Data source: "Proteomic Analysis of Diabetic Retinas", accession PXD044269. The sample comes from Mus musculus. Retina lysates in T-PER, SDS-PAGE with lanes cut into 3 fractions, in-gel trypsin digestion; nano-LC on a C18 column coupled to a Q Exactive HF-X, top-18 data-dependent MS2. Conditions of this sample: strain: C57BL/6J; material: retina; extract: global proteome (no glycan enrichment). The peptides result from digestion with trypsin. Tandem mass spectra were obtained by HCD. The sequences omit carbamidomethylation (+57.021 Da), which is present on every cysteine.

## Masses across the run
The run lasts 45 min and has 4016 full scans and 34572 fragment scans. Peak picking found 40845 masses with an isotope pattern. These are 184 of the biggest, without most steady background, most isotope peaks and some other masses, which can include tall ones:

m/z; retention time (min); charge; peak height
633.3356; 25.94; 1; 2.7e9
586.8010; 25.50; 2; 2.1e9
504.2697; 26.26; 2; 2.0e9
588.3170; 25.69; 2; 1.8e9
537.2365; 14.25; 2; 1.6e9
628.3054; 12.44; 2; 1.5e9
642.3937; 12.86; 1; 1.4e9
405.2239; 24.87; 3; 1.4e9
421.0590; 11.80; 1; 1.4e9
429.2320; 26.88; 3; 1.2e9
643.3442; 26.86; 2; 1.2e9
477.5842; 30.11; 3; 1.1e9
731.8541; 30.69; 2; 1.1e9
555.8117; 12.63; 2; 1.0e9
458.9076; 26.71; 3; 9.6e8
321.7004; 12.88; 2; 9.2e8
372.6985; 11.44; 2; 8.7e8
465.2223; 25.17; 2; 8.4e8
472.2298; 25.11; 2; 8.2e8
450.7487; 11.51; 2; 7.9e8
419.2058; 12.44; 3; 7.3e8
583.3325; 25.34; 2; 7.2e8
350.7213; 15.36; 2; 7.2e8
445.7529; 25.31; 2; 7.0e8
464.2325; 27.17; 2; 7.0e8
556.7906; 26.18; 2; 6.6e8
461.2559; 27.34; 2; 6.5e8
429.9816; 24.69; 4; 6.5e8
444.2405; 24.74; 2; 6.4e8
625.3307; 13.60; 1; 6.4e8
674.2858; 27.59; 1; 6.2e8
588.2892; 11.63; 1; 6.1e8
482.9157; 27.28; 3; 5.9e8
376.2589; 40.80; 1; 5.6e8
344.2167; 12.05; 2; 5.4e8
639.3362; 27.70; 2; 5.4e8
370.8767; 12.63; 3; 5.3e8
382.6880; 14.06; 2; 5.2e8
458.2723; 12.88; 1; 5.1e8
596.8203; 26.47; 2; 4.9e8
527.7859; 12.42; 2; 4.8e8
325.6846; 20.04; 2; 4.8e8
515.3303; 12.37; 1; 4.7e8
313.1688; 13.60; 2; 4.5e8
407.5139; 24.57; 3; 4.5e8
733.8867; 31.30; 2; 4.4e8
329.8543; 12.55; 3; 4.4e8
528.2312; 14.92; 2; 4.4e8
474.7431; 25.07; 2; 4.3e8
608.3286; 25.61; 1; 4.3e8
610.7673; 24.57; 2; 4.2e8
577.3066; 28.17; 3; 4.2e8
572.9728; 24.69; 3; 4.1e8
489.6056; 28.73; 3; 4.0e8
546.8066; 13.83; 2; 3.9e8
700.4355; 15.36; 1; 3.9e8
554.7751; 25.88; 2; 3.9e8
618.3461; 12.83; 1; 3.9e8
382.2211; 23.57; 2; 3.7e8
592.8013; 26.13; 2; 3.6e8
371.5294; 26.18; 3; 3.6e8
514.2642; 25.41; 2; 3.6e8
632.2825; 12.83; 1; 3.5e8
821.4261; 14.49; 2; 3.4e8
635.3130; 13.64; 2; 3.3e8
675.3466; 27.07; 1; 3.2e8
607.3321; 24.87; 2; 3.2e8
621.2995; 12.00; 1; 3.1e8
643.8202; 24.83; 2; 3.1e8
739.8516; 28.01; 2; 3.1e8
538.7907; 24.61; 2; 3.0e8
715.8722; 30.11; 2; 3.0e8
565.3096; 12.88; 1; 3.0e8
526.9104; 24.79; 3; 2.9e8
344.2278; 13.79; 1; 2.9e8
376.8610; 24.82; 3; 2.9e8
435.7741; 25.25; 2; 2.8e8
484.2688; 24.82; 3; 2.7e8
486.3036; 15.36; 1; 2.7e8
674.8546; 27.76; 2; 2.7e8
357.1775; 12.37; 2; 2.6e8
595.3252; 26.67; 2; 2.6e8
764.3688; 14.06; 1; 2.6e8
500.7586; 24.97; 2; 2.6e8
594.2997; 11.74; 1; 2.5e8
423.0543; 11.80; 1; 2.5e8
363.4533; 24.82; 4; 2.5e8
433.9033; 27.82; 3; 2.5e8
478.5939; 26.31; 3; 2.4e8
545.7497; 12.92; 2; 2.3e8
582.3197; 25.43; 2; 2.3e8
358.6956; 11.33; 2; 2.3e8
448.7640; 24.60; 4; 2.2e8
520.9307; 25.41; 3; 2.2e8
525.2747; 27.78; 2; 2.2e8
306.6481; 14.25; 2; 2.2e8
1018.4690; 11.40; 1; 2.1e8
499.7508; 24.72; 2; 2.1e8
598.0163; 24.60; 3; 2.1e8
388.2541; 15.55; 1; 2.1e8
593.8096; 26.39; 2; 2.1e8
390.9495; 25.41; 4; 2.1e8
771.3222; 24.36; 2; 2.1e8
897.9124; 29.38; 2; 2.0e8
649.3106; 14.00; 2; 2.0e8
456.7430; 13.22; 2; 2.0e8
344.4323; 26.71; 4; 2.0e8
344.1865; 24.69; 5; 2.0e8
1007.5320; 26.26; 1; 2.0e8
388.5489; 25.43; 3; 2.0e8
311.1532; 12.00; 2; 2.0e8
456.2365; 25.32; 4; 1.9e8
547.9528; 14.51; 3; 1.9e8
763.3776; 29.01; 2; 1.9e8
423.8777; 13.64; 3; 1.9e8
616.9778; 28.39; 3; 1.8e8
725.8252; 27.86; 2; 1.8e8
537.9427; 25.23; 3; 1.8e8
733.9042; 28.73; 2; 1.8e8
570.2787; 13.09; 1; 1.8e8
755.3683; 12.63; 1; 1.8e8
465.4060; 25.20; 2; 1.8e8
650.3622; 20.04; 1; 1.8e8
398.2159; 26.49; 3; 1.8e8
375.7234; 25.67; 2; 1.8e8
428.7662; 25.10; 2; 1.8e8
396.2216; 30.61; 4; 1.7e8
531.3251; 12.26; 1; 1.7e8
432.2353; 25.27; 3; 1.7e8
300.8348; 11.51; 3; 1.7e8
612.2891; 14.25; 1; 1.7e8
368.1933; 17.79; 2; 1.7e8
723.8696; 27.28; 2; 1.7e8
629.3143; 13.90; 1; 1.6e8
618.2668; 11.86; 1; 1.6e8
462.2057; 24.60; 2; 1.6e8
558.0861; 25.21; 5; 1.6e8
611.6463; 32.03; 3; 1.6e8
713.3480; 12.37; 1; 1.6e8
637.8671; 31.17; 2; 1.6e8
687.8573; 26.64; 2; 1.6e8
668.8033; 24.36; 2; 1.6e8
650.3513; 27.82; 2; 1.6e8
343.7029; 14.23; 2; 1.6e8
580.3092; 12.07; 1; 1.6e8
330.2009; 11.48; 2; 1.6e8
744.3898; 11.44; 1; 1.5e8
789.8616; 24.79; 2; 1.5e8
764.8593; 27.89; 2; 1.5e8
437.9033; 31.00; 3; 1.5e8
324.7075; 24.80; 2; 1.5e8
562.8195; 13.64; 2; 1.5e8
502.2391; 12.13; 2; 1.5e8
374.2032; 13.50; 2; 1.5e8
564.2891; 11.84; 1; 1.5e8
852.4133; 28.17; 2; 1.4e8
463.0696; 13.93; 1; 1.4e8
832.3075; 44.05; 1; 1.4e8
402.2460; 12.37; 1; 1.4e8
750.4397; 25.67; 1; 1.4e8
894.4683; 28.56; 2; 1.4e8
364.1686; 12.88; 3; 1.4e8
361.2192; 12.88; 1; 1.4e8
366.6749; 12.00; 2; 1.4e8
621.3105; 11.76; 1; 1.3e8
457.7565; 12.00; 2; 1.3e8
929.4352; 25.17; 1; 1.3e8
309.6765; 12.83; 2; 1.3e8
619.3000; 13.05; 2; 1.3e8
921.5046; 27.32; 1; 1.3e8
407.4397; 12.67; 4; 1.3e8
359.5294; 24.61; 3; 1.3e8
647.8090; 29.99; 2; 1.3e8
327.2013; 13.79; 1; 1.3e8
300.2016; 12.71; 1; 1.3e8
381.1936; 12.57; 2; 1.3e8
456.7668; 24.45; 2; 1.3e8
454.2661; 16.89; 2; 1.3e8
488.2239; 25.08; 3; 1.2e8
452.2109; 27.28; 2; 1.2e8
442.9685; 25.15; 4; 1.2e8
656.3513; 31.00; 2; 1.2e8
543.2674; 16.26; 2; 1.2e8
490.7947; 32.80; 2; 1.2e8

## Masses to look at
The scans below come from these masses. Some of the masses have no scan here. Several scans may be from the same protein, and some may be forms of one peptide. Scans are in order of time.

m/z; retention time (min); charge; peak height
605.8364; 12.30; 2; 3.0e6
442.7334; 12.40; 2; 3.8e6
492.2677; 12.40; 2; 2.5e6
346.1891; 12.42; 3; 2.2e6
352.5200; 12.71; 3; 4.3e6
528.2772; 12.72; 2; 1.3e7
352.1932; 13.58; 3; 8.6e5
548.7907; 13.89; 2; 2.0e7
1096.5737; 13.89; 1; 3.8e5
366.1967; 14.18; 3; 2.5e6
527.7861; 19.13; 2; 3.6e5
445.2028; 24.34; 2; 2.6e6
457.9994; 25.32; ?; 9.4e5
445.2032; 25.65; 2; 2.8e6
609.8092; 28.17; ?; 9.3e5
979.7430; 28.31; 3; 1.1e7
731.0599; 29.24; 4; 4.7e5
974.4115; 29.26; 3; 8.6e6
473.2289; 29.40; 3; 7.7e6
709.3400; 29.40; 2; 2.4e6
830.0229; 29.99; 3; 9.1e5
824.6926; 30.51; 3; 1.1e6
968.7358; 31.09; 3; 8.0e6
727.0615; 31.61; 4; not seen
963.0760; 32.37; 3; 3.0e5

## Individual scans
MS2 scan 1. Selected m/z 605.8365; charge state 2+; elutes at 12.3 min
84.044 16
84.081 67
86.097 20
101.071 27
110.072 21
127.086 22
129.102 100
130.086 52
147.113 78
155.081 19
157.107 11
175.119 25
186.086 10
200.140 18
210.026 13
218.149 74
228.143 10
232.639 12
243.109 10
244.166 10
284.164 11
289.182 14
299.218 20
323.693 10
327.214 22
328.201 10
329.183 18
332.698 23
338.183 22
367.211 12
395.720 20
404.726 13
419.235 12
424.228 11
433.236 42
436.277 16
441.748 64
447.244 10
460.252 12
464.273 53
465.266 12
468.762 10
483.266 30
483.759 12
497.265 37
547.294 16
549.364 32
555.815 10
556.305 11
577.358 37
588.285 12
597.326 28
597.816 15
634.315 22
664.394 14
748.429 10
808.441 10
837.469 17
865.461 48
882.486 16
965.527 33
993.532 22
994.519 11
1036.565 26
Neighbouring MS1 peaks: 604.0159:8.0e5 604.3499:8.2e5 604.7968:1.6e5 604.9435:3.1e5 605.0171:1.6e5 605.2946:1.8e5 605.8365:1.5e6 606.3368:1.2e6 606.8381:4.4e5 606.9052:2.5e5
Possible sequences:
* RAVHLSSGGQAK (almost certain, 99%)
Protein: Gamma-crystallin S (Crygs, O35486)
Matched peaks: 147.11: y1, 218.15: y2, 460.25: y5, 634.32: y7, 228.14: b2, 327.21: b3, 464.27: b4, 577.36: b5, 664.39: b6, 332.70: b6^2, 808.44: b8, 404.73: b8^2, 865.46: b9, 433.24: b9^2, 993.53: b10, 497.27: b10^2, 129.10: y1-H2O, 130.09: y1-NH3, 200.14: y2-H2O, 329.18: y3-NH3, 965.53: y10-H2O, 483.27: y10-H2O^2, 483.76: y10-NH3^2, 1036.57: y11-H2O, 447.24: b4-NH3, 323.69: b6-H2O^2, 367.21: b7-H2O^2, 395.72: b8-H2O^2, 424.23: b9-H2O^2, 299.22: a3, 436.28: a4, 549.36: a5, 837.47: a9, 597.33: prec-NH3^2, 186.09: internal GQ, 243.11: internal GGQ, 338.18: internal HLS, 84.04: Q-NH3 immonium, 84.08: K-NH3 immonium, 86.10: L/I immonium, 101.07: Q immonium, 110.07: H immonium

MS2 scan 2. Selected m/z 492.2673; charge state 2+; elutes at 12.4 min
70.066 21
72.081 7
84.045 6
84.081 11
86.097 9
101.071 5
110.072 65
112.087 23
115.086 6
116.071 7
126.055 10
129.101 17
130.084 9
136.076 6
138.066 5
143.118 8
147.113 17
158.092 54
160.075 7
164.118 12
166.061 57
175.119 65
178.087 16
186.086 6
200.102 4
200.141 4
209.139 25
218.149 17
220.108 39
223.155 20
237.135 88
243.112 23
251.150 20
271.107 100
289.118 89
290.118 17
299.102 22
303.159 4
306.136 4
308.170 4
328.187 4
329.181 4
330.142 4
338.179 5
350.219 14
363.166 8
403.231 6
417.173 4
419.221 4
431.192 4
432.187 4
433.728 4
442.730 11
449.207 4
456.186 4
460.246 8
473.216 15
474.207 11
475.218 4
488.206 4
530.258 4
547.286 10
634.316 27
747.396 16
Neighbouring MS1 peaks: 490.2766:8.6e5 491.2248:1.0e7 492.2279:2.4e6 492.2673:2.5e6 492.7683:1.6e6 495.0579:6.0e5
Relative to scan 1, the neutral mass is about 227.14 Da lighter. The peaks in common include scan 1's y1, y2, y5 and y7. Moved by the same mass: that scan's b4 to 237.14 (b2 here), b5 to 350.22 (b3 here).
Possible sequences:
* VHLSSGGQAK (almost certain, 99%)
Protein: Gamma-crystallin S (Crygs, O35486)
Matched peaks: 147.11: y1, 218.15: y2, 403.23: y4, 460.25: y5, 547.29: y6, 634.32: y7, 747.40: y8, 442.73: y9^2, 237.14: b2, 350.22: b3, 419.22: b9^2, 129.10: y1-H2O, 130.08: y1-NH3, 200.14: y2-H2O, 329.18: y3-NH3, 530.26: y6-NH3, 433.73: y9-H2O^2, 209.14: a2, 330.14: internal SGGQ, 338.18: internal HLS, 72.08: V immonium, 84.05: Q-NH3 immonium, 84.08: K-NH3 immonium, 86.10: L/I immonium, 101.07: Q immonium, 110.07: H immonium

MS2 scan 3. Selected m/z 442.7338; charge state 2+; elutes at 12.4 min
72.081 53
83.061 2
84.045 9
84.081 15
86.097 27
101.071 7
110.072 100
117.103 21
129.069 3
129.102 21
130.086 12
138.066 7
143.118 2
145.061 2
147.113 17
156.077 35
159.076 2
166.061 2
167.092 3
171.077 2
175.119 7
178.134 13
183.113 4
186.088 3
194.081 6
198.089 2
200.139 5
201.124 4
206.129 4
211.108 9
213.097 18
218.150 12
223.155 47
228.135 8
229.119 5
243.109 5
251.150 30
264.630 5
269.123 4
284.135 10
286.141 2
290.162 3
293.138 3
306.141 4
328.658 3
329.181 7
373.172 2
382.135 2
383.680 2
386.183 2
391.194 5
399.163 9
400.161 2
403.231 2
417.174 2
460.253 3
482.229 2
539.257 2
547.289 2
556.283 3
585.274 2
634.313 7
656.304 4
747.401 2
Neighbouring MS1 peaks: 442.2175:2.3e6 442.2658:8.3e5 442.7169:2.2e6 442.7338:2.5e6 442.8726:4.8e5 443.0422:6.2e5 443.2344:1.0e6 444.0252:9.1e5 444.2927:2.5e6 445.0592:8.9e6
Compared with scan 2, the neutral mass is about 99.07 Da lighter. The two peak together, so the shorter may have broken off the longer in the ion source. Shared peaks include scan 2's y1, y2, y4, y5, y6, y7 and y8. Shifted by that mass: that scan's b3 to 251.15 (b2 here).
Possible sequences:
* HLSSGGQAK (almost certain, 99%)
Protein: Gamma-crystallin S (Crygs, O35486)
Matched peaks: 147.11: y1, 218.15: y2, 403.23: y4, 460.25: y5, 547.29: y6, 634.31: y7, 747.40: y8, 251.15: b2, 482.23: b5, 539.26: b6, 129.10: y1-H2O, 130.09: y1-NH3, 200.14: y2-H2O, 201.12: y2-NH3, 329.18: y3-NH3, 223.16: a2, 145.06: internal SG, 186.09: internal GQ, 243.11: internal GGQ, 84.05: Q-NH3 immonium, 84.08: K-NH3 immonium, 86.10: L/I immonium, 101.07: Q immonium, 110.07: H immonium

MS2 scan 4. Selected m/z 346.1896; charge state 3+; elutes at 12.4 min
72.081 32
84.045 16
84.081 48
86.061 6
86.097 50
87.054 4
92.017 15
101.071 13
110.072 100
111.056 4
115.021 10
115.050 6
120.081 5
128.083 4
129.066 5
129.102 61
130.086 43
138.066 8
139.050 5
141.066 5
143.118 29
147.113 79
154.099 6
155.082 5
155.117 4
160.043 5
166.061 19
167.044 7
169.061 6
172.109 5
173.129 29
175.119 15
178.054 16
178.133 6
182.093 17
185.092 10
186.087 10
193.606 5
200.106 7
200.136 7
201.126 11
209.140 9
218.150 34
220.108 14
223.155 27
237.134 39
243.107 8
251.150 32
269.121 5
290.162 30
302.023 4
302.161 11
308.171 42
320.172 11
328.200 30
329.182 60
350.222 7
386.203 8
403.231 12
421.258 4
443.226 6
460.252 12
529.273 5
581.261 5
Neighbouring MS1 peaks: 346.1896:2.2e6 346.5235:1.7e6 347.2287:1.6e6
Compared with scan 2, the neutral mass is about 53.03 Da heavier. The two peak together, so the shorter may have broken off the longer in the ion source. The peaks in common include that scan's y1, y2, y4 and y5.
Possible sequences:
* AVHLSS[Dehydrated]GGQAK (more likely than not, 65%)
* AVHLS[Dehydrated]SGGQAK (less likely, 20%)
Too few site-determining ions to place the modification firmly.
Protein: Gamma-crystallin S (Crygs, O35486)
Matched peaks, assuming the first: 147.11: y1, 218.15: y2, 403.23: y4, 460.25: y5, 529.27: y6, 308.17: b3, 421.26: b4, 129.10: y1-H2O, 130.09: y1-NH3, 201.13: y2-NH3, 328.20: y3-H2O, 329.18: y3-NH3, 386.20: y4-NH3, 193.61: y4-NH3^2, 443.23: y5-NH3, 290.16: b3-H2O, 143.12: a2, 87.05: internal GG-CO, 115.05: internal GG, 186.09: internal GQ, 209.14: internal VH-CO, 223.16: internal HL-CO, 237.13: internal VH, 243.11: internal GGQ, 251.15: internal HL, 72.08: V immonium, 84.05: Q-NH3 immonium, 84.08: K-NH3 immonium, 86.10: L/I immonium, 101.07: Q immonium, 110.07: H immonium

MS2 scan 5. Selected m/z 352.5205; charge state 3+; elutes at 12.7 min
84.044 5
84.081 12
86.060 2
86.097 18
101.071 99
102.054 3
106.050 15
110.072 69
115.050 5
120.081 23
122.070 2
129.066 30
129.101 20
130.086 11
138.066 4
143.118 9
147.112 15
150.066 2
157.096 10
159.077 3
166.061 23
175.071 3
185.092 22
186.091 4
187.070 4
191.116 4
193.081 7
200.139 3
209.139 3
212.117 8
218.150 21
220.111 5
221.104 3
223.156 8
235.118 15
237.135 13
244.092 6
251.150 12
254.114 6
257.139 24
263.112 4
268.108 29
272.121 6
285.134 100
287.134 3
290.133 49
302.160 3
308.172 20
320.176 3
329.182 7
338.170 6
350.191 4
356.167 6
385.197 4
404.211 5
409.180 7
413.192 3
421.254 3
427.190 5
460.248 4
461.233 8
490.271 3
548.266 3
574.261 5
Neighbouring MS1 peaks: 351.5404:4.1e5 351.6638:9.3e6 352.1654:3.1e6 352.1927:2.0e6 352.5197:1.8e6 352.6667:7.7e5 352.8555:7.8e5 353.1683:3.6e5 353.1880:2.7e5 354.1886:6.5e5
Possible sequences:
* AVHLSSGGQ[Deamidated]AK (highly likely, 90%)
Protein: Gamma-crystallin S (Crygs, O35486)
Matched peaks: 147.11: y1, 218.15: y2, 404.21: y4, 461.23: y5, 548.27: y6, 308.17: b3, 421.25: b4, 129.10: y1-H2O, 130.09: y1-NH3, 200.14: y2-H2O, 329.18: y3-H2O, 490.27: b5-H2O, 143.12: a2, 244.09: internal GGQ[Deamidated], 84.08: K-NH3 immonium, 86.10: L/I immonium, 110.07: H immonium

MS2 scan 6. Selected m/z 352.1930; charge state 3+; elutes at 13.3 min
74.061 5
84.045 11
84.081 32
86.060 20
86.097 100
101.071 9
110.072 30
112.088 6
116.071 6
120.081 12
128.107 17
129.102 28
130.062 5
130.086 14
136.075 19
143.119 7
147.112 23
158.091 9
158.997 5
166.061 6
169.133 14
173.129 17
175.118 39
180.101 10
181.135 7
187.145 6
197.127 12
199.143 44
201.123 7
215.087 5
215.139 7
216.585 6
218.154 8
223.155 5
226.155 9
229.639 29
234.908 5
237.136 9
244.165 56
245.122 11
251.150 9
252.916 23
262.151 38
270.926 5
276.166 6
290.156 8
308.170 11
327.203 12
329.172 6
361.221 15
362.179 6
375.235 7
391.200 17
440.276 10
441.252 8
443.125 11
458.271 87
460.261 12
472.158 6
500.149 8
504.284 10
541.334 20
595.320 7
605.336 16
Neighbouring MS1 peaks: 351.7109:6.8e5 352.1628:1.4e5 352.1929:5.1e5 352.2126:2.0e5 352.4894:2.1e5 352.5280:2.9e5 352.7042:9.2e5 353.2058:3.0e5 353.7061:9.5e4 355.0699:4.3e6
Relative to scan 5, the neutral mass is about 0.98 Da lighter. The peaks in common include that scan's b3, y1 and y2.
Possible sequences:
* AVHLSSGGQAK (highly likely, 90%)
Protein: Gamma-crystallin S (Crygs, O35486)
Matched peaks: 147.11: y1, 74.06: y1^2, 218.15: y2, 308.17: b3, 595.32: b6, 129.10: y1-H2O, 130.09: y1-NH3, 201.12: y2-NH3, 290.16: b3-H2O, 143.12: a2, 84.05: Q-NH3 immonium, 84.08: K-NH3 immonium, 86.10: L/I immonium, 101.07: Q immonium, 110.07: H immonium

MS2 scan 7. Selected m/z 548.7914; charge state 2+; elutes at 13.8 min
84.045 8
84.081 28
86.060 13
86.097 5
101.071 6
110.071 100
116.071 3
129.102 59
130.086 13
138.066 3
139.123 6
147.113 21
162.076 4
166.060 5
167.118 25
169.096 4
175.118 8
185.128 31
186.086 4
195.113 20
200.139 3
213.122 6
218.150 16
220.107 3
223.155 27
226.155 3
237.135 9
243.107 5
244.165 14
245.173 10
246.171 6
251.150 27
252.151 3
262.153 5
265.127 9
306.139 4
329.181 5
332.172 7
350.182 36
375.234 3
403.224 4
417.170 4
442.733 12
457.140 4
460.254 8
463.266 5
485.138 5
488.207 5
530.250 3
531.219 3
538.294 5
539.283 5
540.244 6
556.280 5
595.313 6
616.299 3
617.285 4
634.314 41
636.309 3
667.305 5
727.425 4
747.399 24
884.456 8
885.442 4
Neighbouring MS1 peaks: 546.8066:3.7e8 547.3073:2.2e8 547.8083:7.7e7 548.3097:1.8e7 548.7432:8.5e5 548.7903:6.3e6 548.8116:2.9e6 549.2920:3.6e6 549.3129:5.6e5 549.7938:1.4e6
Against scan 6, the neutral mass is about 42.01 Da heavier. Recurring here: that scan's y1 and y2. Moved by the same mass: that scan's b3 to 350.18.
Possible sequences:
* [Acetyl]-AVHLSSGGQAK (highly likely, 85%)
Protein: Gamma-crystallin S (Crygs, O35486)
Matched peaks: 147.11: y1, 218.15: y2, 460.25: y5, 634.31: y7, 747.40: y8, 884.46: y9, 442.73: y9^2, 213.12: b2, 350.18: b3, 463.27: b4, 129.10: y1-H2O, 130.09: y1-NH3, 200.14: y2-H2O, 329.18: y3-NH3, 530.25: y6-NH3, 616.30: y7-H2O, 617.29: y7-NH3, 195.11: b2-H2O, 332.17: b3-H2O, 86.06: a1, 185.13: a2, 186.09: internal GQ, 223.16: internal HL-CO, 237.14: internal VH, 243.11: internal GGQ, 251.15: internal HL, 84.05: Q-NH3 immonium, 84.08: K-NH3 immonium, 86.10: L/I immonium, 101.07: Q immonium, 110.07: H immonium

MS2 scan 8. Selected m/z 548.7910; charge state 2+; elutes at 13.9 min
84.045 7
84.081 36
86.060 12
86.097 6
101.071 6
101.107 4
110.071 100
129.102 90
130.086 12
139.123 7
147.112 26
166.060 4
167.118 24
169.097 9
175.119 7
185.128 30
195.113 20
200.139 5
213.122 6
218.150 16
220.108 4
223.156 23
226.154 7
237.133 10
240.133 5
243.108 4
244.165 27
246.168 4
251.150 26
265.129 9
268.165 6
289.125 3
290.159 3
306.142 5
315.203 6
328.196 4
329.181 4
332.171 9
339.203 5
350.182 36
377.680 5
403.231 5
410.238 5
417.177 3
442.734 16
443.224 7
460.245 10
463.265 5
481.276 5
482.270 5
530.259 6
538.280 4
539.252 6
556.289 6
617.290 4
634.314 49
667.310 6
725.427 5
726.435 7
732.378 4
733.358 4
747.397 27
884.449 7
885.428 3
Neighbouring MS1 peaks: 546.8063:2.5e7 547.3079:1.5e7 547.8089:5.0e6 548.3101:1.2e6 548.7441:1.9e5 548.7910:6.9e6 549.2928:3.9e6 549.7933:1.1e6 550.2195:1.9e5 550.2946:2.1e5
The same precursor as scan 7 and at about the same time. The peaks in common include that scan's b4, y1, y2, y5, y7, y8, y9 and y9^2.
Possible sequences:
* [Acetyl]-AVHLSSGGQAK (highly likely, 85%)
Protein: Gamma-crystallin S (Crygs, O35486)
Matched peaks: 147.11: y1, 218.15: y2, 403.23: y4, 460.25: y5, 634.31: y7, 747.40: y8, 884.45: y9, 442.73: y9^2, 213.12: b2, 350.18: b3, 463.27: b4, 129.10: y1-H2O, 130.09: y1-NH3, 200.14: y2-H2O, 328.20: y3-H2O, 329.18: y3-NH3, 443.22: y5-NH3, 530.26: y6-NH3, 617.29: y7-NH3, 195.11: b2-H2O, 332.17: b3-H2O, 733.36: b8-H2O, 86.06: a1, 185.13: a2, 223.16: internal HL-CO, 237.13: internal VH, 243.11: internal GGQ, 251.15: internal HL, 84.05: Q-NH3 immonium, 84.08: K-NH3 immonium, 86.10: L/I immonium, 101.07: Q immonium, 101.11: K immonium, 110.07: H immonium

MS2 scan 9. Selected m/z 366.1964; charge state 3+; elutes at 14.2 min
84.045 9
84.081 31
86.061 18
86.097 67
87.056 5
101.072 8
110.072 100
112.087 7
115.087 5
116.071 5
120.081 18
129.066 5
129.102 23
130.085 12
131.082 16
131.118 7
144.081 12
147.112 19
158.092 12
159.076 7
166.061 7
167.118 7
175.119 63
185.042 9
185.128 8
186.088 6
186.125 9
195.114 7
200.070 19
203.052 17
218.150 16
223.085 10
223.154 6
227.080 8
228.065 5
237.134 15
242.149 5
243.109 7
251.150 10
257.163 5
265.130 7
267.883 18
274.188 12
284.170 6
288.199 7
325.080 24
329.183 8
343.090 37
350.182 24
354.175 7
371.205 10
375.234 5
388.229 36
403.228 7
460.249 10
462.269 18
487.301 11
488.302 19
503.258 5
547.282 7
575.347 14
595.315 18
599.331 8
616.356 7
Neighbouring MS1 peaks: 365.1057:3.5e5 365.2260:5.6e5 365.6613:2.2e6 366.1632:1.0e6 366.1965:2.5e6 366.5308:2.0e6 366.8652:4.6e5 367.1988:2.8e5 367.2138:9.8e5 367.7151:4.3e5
The same neutral mass as scan 8, in a different charge state and at about the same time. Recurring here: scan 8's b3, y1, y2, y4 and y5.
Possible sequences:
* [Acetyl]-AVHLSSGGQAK (more likely than not, 70%)
Protein: Gamma-crystallin S (Crygs, O35486), if the peptide is right
Matched peaks: 147.11: y1, 218.15: y2, 403.23: y4, 460.25: y5, 547.28: y6, 350.18: b3, 129.10: y1-H2O, 130.09: y1-NH3, 329.18: y3-NH3, 195.11: b2-H2O, 86.06: a1, 185.13: a2, 243.11: internal GGQ, 84.05: Q-NH3 immonium, 84.08: K-NH3 immonium, 86.10: L/I immonium, 101.07: Q immonium, 110.07: H immonium

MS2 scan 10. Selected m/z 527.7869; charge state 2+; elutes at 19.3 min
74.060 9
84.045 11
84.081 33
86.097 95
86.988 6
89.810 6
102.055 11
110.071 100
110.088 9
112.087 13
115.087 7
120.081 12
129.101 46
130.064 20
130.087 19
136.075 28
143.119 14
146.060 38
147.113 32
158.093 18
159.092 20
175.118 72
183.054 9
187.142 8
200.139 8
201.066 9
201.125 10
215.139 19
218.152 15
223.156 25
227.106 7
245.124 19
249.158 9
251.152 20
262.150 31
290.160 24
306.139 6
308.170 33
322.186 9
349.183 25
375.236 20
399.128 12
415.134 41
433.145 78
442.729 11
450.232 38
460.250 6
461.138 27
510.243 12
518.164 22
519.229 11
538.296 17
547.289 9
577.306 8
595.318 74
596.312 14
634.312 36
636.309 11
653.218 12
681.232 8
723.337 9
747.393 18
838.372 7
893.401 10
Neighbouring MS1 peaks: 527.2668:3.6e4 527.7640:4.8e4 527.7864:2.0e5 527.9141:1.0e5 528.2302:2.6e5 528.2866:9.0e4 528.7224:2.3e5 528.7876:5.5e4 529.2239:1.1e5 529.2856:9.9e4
Same neutral mass as scan 6, at another charge, but 6 min later. Shared peaks include scan 6's b3, b6, y1 and y2.
Possible sequences:
* AVHLSSGGQAK (almost certain, 99%)
Protein: Gamma-crystallin S (Crygs, O35486)
Matched peaks: 147.11: y1, 218.15: y2, 460.25: y5, 547.29: y6, 634.31: y7, 747.39: y8, 442.73: y9^2, 308.17: b3, 595.32: b6, 129.10: y1-H2O, 130.09: y1-NH3, 200.14: y2-H2O, 201.13: y2-NH3, 290.16: b3-H2O, 577.31: b6-H2O, 143.12: a2, 84.05: Q-NH3 immonium, 84.08: K-NH3 immonium, 86.10: L/I immonium, 110.07: H immonium

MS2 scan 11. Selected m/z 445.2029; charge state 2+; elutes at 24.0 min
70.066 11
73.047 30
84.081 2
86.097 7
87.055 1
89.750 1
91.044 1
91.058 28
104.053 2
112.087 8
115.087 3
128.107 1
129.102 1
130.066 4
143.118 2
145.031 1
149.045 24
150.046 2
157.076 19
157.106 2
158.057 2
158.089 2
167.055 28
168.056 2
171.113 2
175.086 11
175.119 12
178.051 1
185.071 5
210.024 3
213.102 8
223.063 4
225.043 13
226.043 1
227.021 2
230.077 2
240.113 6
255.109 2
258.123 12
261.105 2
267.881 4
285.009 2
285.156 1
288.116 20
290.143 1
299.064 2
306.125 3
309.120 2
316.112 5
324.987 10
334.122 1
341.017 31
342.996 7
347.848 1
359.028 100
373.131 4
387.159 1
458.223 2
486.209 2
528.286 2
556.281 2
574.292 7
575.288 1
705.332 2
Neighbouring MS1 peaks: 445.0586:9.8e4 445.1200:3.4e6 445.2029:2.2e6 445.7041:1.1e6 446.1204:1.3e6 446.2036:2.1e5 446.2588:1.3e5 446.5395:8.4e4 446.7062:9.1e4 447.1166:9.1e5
Possible sequences: unknown

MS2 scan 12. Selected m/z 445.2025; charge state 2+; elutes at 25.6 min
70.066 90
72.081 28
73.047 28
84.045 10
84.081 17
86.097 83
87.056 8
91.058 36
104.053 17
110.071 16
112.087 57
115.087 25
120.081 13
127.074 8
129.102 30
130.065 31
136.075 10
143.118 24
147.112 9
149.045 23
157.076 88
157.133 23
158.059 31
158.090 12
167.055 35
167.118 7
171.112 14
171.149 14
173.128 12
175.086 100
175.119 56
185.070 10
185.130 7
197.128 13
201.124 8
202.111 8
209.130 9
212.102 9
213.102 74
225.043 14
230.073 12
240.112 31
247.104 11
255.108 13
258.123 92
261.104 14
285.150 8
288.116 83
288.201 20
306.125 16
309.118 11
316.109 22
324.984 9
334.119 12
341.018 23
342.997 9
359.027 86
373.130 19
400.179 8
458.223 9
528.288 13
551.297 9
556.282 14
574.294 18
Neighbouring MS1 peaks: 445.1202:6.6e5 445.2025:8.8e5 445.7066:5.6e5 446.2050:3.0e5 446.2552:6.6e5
Possible sequences: no peptide assigned

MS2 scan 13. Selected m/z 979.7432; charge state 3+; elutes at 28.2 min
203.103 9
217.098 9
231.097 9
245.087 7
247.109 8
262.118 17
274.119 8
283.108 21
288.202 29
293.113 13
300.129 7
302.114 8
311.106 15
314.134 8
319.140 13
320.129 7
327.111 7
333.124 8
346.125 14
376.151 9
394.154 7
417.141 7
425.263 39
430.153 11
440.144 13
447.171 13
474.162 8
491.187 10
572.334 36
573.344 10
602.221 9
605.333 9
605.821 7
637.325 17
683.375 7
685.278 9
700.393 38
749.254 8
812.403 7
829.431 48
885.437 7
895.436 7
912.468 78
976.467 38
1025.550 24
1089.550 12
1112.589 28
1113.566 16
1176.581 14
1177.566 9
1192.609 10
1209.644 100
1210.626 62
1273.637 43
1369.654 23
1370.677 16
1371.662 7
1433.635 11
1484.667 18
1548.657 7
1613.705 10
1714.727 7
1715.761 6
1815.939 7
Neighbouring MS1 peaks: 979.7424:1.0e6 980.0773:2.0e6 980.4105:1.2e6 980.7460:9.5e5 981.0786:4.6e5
Possible sequences:
* GDFNGQM[Oxidation]YETTEDCPSIM[Oxidation]EQFHLR (highly likely, 90%)
Protein: Gamma-crystallin S (Crygs, O35486)
Matched peaks: 288.20: y2, 425.26: y3, 572.33: y4, 700.39: y5, 829.43: y6, 976.47: y7, 1089.55: y8, 1176.58: y9, 1273.64: y10, 637.33: y10^2, 320.13: b3, 491.19: b5, 812.40: y6-NH3, 912.47: y7-CH4SO, 1025.55: y8-CH4SO, 1112.59: y9-CH4SO, 1209.64: y10-CH4SO, 302.11: b3-H2O, 417.14: b4-NH3, 474.16: b5-NH3, 602.22: b6-NH3, 749.25: b7-NH3, 300.13: internal NGQ, 319.14: internal FNG, 333.12: internal GQM[Oxidation], 346.13: internal TED, 447.17: internal TTED

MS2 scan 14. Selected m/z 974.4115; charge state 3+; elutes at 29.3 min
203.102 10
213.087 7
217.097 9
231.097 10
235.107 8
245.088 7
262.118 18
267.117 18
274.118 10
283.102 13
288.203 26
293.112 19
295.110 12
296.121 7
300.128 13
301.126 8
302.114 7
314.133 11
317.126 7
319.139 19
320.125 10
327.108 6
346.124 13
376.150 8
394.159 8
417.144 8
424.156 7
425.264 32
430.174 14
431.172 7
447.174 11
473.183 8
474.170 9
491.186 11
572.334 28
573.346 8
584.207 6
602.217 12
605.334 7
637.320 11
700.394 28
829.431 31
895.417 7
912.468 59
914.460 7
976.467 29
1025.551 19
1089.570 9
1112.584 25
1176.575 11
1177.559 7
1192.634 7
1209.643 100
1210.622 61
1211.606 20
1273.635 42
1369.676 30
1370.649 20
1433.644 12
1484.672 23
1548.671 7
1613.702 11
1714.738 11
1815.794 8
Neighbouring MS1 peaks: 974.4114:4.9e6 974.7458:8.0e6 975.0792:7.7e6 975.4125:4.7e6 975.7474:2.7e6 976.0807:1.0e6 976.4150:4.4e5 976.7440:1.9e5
Against scan 13, this peptide measures about 16.00 Da lighter. The peaks in common include that scan's y4, y5, y6, y7, y8, y9, y10 and y10^2.
Possible sequences:
* GDFNGQMYETTEDCPSIM[Oxidation]EQFHLR (almost certain, 99%)
Protein: Gamma-crystallin S (Crygs, O35486)
Matched peaks: 288.20: y2, 425.26: y3, 572.33: y4, 700.39: y5, 829.43: y6, 976.47: y7, 1089.57: y8, 1176.58: y9, 1273.64: y10, 637.32: y10^2, 1433.64: y11, 1548.67: y12, 320.13: b3, 491.19: b5, 912.47: y7-CH4SO, 1025.55: y8-CH4SO, 1112.58: y9-CH4SO, 1209.64: y10-CH4SO, 302.11: b3-H2O, 417.14: b4-NH3, 473.18: b5-H2O, 474.17: b5-NH3, 602.22: b6-NH3, 300.13: internal NGQ, 317.13: internal GQM, 319.14: internal FNG, 346.12: internal TED, 376.15: internal YET-H2O, 394.16: internal YET, 424.16: internal MYE, 431.17: internal NGQM, 447.17: internal TTED

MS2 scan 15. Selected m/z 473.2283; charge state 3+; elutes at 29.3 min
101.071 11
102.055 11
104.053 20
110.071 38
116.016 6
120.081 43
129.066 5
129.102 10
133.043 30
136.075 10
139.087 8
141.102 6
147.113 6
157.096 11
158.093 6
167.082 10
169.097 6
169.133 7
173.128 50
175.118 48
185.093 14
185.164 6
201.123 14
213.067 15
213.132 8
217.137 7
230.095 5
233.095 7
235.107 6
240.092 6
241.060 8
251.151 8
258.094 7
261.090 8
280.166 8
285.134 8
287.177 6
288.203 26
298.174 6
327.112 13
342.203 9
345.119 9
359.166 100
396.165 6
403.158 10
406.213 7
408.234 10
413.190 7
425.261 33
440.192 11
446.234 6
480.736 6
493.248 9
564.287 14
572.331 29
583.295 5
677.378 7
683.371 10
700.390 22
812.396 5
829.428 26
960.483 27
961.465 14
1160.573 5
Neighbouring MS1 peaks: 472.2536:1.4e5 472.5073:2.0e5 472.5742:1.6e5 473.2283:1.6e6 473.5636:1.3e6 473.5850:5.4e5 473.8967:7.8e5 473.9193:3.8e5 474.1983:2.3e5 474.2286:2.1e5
Relative to scan 14, this peptide measures about 1503.55 Da lighter. Recurring here: scan 14's y2, y3, y4, y5 and y6.
Possible sequences:
* CPSIMEQFHLR (almost certain, 99%)
Protein: Gamma-crystallin S (Crygs, O35486)
Matched peaks: 175.12: y1, 288.20: y2, 425.26: y3, 213.13: y3^2, 572.33: y4, 700.39: y5, 829.43: y6, 960.48: y7, 480.74: y7^2, 1160.57: y9, 258.09: b2, 345.12: b3, 158.09: y1-NH3, 408.23: y3-NH3, 683.37: y5-NH3, 812.40: y6-NH3, 406.21: y6-H2O^2, 327.11: b3-H2O, 440.19: b4-H2O, 133.04: a1, 230.10: a2, 157.10: internal PS-CO, 167.08: internal PS-H2O, 173.13: internal SI-CO, 185.09: internal PS, 201.12: internal SI, 233.10: internal ME-CO, 251.15: internal HL, 261.09: internal ME, 280.17: internal PSI-H2O, 285.13: internal FH, 298.17: internal PSI, 413.19: internal QFH, 101.07: Q immonium, 102.06: E immonium, 104.05: M immonium, 110.07: H immonium, 120.08: F immonium

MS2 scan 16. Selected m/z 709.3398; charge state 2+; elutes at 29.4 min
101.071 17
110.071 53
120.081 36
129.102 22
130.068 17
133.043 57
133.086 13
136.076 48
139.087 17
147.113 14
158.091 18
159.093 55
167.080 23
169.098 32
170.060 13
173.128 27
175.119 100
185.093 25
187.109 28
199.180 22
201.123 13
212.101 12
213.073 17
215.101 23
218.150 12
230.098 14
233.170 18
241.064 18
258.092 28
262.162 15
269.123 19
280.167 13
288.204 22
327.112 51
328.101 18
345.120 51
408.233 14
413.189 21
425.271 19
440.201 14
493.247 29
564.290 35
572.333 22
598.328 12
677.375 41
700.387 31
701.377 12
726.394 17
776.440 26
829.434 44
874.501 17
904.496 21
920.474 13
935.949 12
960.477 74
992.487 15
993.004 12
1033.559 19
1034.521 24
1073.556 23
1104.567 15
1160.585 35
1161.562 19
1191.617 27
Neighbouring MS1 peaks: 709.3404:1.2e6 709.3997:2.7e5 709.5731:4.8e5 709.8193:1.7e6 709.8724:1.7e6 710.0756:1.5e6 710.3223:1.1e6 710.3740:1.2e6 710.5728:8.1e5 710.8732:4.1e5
Same neutral mass as scan 15, in a different charge state and at about the same time. Shared peaks include scan 15's b3, y1, y2, y4, y5, y6, y7 and y9.
Possible sequences:
* CPSIMEQFHLR (almost certain, 99%)
Protein: Gamma-crystallin S (Crygs, O35486)
Matched peaks: 175.12: y1, 288.20: y2, 572.33: y4, 700.39: y5, 829.43: y6, 960.48: y7, 1073.56: y8, 1160.59: y9, 258.09: b2, 345.12: b3, 158.09: y1-NH3, 408.23: y3-NH3, 327.11: b3-H2O, 440.20: b4-H2O, 133.04: a1, 230.10: a2, 167.08: internal PS-H2O, 173.13: internal SI-CO, 185.09: internal PS, 201.12: internal SI, 101.07: Q immonium, 110.07: H immonium, 120.08: F immonium

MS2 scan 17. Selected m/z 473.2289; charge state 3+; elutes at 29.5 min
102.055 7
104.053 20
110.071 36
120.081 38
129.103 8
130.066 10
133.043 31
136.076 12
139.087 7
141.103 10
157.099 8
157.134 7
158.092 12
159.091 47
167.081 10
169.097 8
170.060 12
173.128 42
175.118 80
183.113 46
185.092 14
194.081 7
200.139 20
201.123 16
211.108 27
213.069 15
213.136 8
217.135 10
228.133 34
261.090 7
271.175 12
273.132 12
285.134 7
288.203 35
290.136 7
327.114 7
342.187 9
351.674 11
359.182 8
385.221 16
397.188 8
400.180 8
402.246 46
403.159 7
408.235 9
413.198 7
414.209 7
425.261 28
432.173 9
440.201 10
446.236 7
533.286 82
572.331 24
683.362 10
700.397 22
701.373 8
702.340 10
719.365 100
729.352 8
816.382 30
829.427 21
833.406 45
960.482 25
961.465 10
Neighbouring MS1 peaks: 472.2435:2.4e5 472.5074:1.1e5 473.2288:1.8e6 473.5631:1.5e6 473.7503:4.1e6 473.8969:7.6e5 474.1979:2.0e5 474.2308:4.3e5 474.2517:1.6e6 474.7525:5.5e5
The same neutral mass as scan 16, in a different charge state and at about the same time. Recurring here: that scan's y1, y2, y4, y5, y6 and y7.
Possible sequences:
* CPSIMEQFHLR (almost certain, 99%)
Protein: Gamma-crystallin S (Crygs, O35486)
Matched peaks: 175.12: y1, 288.20: y2, 425.26: y3, 213.14: y3^2, 572.33: y4, 700.40: y5, 829.43: y6, 960.48: y7, 158.09: y1-NH3, 271.18: y2-NH3, 408.24: y3-NH3, 683.36: y5-NH3, 342.19: y5-NH3^2, 327.11: b3-H2O, 440.20: b4-H2O, 133.04: a1, 102.06: E immonium, 104.05: M immonium, 110.07: H immonium, 120.08: F immonium

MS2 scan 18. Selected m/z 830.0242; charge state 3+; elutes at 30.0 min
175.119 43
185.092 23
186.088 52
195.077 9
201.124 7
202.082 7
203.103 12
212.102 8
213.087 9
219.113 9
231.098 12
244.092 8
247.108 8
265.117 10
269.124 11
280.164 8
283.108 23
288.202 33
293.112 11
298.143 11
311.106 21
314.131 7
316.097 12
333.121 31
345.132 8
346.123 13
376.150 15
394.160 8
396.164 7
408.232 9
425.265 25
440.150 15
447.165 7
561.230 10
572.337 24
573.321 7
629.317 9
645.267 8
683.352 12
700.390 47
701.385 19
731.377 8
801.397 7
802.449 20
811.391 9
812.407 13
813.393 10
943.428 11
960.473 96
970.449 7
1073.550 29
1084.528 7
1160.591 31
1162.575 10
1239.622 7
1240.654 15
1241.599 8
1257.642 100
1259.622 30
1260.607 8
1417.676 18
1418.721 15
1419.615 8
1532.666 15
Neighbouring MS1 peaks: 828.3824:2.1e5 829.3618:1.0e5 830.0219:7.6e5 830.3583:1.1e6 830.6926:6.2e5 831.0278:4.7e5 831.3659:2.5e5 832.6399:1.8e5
Relative to scan 14, the neutral mass is about 433.16 Da lighter. Shared peaks include scan 14's y2, y3, y4 and y5.
Possible sequences:
* GQM[Oxidation]YETTEDCPSIMEQFHLR (almost certain, 99%)
Protein: Gamma-crystallin S (Crygs, O35486)
Matched peaks: 175.12: y1, 288.20: y2, 425.27: y3, 572.34: y4, 700.39: y5, 960.47: y7, 1073.55: y8, 1160.59: y9, 1257.64: y10, 1417.68: y11, 186.09: b2, 333.12: b3, 408.23: y3-NH3, 812.41: y6-NH3, 1239.62: y10-H2O, 269.12: b3-CH4SO, 316.10: b3-NH3, 561.23: b5-CH4SO, 185.09: internal PS, 201.12: internal SI, 203.10: internal TT, 213.09: internal ET-H2O, 231.10: internal ET, 265.12: internal YE-CO, 293.11: internal YE, 311.11: internal M[Oxidation]Y, 346.12: internal TED, 376.15: internal YET-H2O, 394.16: internal YET, 440.15: internal M[Oxidation]YE

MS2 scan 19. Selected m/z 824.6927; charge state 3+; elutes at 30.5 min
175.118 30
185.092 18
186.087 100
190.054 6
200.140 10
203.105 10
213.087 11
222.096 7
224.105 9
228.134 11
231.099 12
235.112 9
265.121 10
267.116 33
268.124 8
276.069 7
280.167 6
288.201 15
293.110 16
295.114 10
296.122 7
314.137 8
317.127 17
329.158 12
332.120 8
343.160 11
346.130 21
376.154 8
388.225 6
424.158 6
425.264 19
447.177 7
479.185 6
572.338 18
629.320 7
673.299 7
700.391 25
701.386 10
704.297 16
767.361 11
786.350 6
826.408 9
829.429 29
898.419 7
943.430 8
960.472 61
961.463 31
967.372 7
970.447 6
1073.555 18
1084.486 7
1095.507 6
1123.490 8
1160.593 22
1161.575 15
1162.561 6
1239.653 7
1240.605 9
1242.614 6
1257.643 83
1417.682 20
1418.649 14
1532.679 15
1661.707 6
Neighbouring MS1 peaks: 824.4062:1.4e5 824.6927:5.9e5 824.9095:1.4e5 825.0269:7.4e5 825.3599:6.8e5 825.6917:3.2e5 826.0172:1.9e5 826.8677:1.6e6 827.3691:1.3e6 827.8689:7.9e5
Compared with scan 18, this peptide measures about 15.99 Da lighter. Shared peaks include that scan's y3, y4, y5, y7, y8, y9, y10 and y11. Shifted by that mass: that scan's b3 to 317.13.
Possible sequences:
* GQMYETTEDCPSIMEQFHLR (almost certain, 99%)
Protein: Gamma-crystallin S (Crygs, O35486)
Matched peaks: 175.12: y1, 288.20: y2, 425.26: y3, 572.34: y4, 700.39: y5, 829.43: y6, 960.47: y7, 1073.56: y8, 1160.59: y9, 1257.64: y10, 629.32: y10^2, 1417.68: y11, 1532.68: y12, 186.09: b2, 317.13: b3, 943.43: y7-NH3, 1239.65: y10-H2O, 1240.61: y10-NH3, 185.09: internal PS, 213.09: internal ET-H2O, 231.10: internal ET

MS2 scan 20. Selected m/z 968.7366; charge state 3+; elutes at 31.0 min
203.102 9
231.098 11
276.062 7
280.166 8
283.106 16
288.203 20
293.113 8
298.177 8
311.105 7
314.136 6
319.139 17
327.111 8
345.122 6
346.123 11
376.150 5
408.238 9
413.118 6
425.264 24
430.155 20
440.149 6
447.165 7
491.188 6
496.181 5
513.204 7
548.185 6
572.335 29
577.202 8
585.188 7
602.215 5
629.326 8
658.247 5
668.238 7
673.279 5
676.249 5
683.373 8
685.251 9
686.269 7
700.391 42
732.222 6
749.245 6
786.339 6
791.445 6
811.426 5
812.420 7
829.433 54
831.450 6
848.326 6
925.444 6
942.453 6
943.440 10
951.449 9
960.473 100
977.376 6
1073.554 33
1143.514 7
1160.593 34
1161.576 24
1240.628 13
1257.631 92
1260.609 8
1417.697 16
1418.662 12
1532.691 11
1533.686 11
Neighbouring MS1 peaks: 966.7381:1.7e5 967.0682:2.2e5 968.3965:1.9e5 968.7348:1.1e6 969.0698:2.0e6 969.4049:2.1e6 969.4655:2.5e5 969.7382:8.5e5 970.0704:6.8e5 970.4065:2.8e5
Compared with scan 14, the neutral mass is about 17.02 Da lighter. The peaks in common include scan 14's b5, y2, y3, y4, y5 and y6.
Possible sequences:
* GDFNGQ[Ammonia-loss]M[Oxidation]YETTEDCPSIMEQFHLR (about even, 60%)
* GDFN[Ammonia-loss]GQM[Oxidation]YETTEDCPSIMEQFHLR (less likely, 10%)
Too few site-determining ions to place the modification firmly.
Protein: Gamma-crystallin S (Crygs, O35486), if the peptide is right
Matched peaks, assuming the first: 288.20: y2, 425.26: y3, 572.34: y4, 700.39: y5, 829.43: y6, 960.47: y7, 1073.55: y8, 1160.59: y9, 1257.63: y10, 629.33: y10^2, 1417.70: y11, 1532.69: y12, 491.19: b5, 602.22: b6, 749.25: b7, 408.24: y3-NH3, 683.37: y5-NH3, 811.43: y6-H2O, 812.42: y6-NH3, 942.45: y7-H2O, 943.44: y7-NH3, 1240.63: y10-NH3, 585.19: b6-NH3, 732.22: b7-NH3, 848.33: b8-CH4SO, 203.10: internal TT, 231.10: internal ET, 280.17: internal PSI-H2O, 283.11: internal NGQ[Ammonia-loss], 293.11: internal YE, 298.18: internal PSI, 311.11: internal M[Oxidation]Y, 319.14: internal FNG, 327.11: internal CPS-H2O, 345.12: internal CPS, 346.12: internal TED, 440.15: internal M[Oxidation]YE, 1533.69: y12 iso1

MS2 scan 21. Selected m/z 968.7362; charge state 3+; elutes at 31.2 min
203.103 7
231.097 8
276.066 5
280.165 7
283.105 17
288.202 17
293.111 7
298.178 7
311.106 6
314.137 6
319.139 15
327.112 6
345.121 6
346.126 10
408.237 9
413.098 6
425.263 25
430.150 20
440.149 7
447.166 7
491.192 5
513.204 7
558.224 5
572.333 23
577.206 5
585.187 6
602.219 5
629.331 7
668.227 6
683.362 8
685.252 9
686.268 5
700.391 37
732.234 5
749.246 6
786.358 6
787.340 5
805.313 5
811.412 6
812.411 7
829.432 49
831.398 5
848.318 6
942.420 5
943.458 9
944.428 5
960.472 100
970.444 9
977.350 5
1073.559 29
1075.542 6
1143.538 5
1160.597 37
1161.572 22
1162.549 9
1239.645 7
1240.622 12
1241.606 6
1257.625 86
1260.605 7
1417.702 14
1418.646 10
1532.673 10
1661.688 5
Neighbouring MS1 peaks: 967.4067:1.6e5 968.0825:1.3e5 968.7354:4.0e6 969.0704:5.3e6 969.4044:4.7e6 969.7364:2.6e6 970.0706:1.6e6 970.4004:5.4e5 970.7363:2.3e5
Against scan 14, the neutral mass is about 17.03 Da lighter. Recurring here: scan 14's b5, y2, y3, y4, y5 and y6.
Possible sequences:
* GDFNGQ[Ammonia-loss]M[Oxidation]YETTEDCPSIMEQFHLR (about even, 60%)
* GDFN[Ammonia-loss]GQM[Oxidation]YETTEDCPSIMEQFHLR (less likely, 15%)
Too few site-determining ions to place the modification firmly.
Protein: Gamma-crystallin S (Crygs, O35486), if the peptide is right
Matched peaks, assuming the first: 288.20: y2, 425.26: y3, 572.33: y4, 700.39: y5, 829.43: y6, 960.47: y7, 1073.56: y8, 1160.60: y9, 1257.63: y10, 629.33: y10^2, 1532.67: y12, 491.19: b5, 602.22: b6, 749.25: b7, 408.24: y3-NH3, 683.36: y5-NH3, 811.41: y6-H2O, 812.41: y6-NH3, 943.46: y7-NH3, 1239.65: y10-H2O, 1240.62: y10-NH3, 585.19: b6-NH3, 732.23: b7-NH3, 848.32: b8-CH4SO, 203.10: internal TT, 231.10: internal ET, 276.07: internal DC, 280.17: internal PSI-H2O, 283.11: internal NGQ[Ammonia-loss], 298.18: internal PSI, 311.11: internal M[Oxidation]Y, 319.14: internal FNG, 327.11: internal CPS-H2O, 345.12: internal CPS, 346.13: internal TED, 440.15: internal M[Oxidation]YE

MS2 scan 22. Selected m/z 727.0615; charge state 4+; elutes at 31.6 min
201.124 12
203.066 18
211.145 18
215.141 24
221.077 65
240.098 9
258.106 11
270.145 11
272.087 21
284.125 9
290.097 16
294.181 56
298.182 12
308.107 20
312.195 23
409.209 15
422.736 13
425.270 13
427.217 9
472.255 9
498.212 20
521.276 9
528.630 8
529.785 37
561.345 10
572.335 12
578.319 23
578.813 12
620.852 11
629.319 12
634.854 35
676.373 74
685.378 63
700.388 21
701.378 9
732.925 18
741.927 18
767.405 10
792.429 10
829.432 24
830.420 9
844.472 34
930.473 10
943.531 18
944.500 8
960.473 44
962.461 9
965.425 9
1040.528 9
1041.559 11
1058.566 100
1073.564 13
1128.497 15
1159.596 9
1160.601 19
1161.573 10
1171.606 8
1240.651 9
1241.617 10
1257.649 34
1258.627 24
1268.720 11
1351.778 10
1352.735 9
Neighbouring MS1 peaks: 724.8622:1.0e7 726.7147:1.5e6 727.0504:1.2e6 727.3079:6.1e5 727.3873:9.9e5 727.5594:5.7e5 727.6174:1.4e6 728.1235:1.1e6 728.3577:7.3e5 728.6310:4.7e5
Against scan 14, this peptide measures about 16.00 Da lighter. Recurring here: scan 14's y3, y4, y5 and y6. Shifted by that mass, divided by the ion's charge: that scan's y7 to 960.47, y8 to 1073.56, y9 to 1160.60, y10 to 1257.65, y10^2 to 629.32.
Possible sequences:
* GDFNGQMYETTEDCPSIMEQFHLR (highly likely, 90%)
Protein: Gamma-crystallin S (Crygs, O35486)
Matched peaks: 425.27: y3, 572.34: y4, 700.39: y5, 829.43: y6, 960.47: y7, 1073.56: y8, 1160.60: y9, 1257.65: y10, 629.32: y10^2

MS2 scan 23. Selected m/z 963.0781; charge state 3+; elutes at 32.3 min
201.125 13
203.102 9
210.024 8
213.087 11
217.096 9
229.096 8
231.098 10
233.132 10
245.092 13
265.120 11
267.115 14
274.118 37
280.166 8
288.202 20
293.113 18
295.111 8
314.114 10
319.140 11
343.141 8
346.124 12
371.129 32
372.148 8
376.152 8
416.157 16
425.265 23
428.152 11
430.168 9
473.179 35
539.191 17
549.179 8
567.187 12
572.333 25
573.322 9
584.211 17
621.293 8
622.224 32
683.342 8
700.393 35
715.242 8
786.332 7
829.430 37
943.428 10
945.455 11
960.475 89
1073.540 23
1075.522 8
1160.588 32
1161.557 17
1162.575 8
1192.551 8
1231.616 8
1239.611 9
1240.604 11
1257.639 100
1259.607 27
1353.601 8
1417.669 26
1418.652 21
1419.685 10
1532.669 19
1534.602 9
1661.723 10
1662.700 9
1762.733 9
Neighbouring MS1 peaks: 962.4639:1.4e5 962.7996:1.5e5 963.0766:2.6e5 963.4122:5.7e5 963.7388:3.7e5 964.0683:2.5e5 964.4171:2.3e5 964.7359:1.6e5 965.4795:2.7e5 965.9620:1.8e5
Compared with scan 22, the neutral mass is about 18.00 Da lighter. Recurring here: that scan's y3, y4, y5, y6, y7, y8, y9 and y10.
Possible sequences:
* GD[Dehydrated]FNGQMYETTEDCPSIMEQFHLR (highly likely, 85%)
Protein: Gamma-crystallin S (Crygs, O35486)
Matched peaks: 288.20: y2, 425.27: y3, 572.33: y4, 700.39: y5, 829.43: y6, 960.48: y7, 1073.54: y8, 1160.59: y9, 1257.64: y10, 1417.67: y11, 1532.67: y12, 1661.72: y13, 416.16: b4, 473.18: b5, 943.43: y7-NH3, 1239.61: y10-H2O, 1240.60: y10-NH3, 584.21: b6-NH3, 715.24: b7-NH3, 274.12: a3, 201.13: internal SI, 203.10: internal TT, 213.09: internal ET-H2O, 217.10: internal D[Dehydrated]F-CO, 231.10: internal ET, 245.09: internal D[Dehydrated]F, 265.12: internal YE-CO, 267.12: internal MY-CO, 293.11: internal YE, 295.11: internal MY, 319.14: internal FNG, 346.12: internal TED

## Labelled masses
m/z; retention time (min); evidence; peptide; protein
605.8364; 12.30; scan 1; RAVHLSSGGQAK; Crygs
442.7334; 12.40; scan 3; HLSSGGQAK; Crygs
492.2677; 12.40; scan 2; VHLSSGGQAK; Crygs
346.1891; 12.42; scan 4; AVHLSS[Dehydrated]GGQAK (site uncertain); Crygs
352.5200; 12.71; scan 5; AVHLSSGGQ[Deamidated]AK; Crygs
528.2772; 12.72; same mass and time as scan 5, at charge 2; AVHLSSGGQ[Deamidated]AK; Crygs
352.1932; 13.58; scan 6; AVHLSSGGQAK; Crygs
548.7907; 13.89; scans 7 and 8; [Acetyl]-AVHLSSGGQAK; Crygs
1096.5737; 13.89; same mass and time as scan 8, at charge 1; [Acetyl]-AVHLSSGGQAK; Crygs
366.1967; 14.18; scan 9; [Acetyl]-AVHLSSGGQAK (uncertain); Crygs, if the peptide is right
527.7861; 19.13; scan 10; AVHLSSGGQAK; Crygs
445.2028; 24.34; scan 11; unassigned; -
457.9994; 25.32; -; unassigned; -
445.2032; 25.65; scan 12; unassigned; -
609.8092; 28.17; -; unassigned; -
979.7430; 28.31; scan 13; GDFNGQM[Oxidation]YETTEDCPSIM[Oxidation]EQFHLR; Crygs
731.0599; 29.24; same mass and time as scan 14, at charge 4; GDFNGQMYETTEDCPSIM[Oxidation]EQFHLR; Crygs
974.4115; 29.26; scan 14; GDFNGQMYETTEDCPSIM[Oxidation]EQFHLR; Crygs
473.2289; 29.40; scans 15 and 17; CPSIMEQFHLR; Crygs
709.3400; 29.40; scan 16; CPSIMEQFHLR; Crygs
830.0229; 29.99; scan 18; GQM[Oxidation]YETTEDCPSIMEQFHLR; Crygs
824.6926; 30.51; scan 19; GQMYETTEDCPSIMEQFHLR; Crygs
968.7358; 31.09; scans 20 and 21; GDFNGQ[Ammonia-loss]M[Oxidation]YETTEDCPSIMEQFHLR (uncertain); Crygs, if the peptide is right
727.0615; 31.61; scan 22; GDFNGQMYETTEDCPSIMEQFHLR; Crygs
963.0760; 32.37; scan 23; GD[Dehydrated]FNGQMYETTEDCPSIMEQFHLR; Crygs

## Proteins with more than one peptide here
- Scans 1, 2, 3, 4, 5, 6, 7, 8, 10, 13, 14, 15, 16, 17, 18, 19, 22 and 23: 7 peptides of Gamma-crystallin S (Crygs, O35486). These scans cover residues 84-95 and 102-125 of its 178 residues. Scans 9, 20 and 21 may belong here too.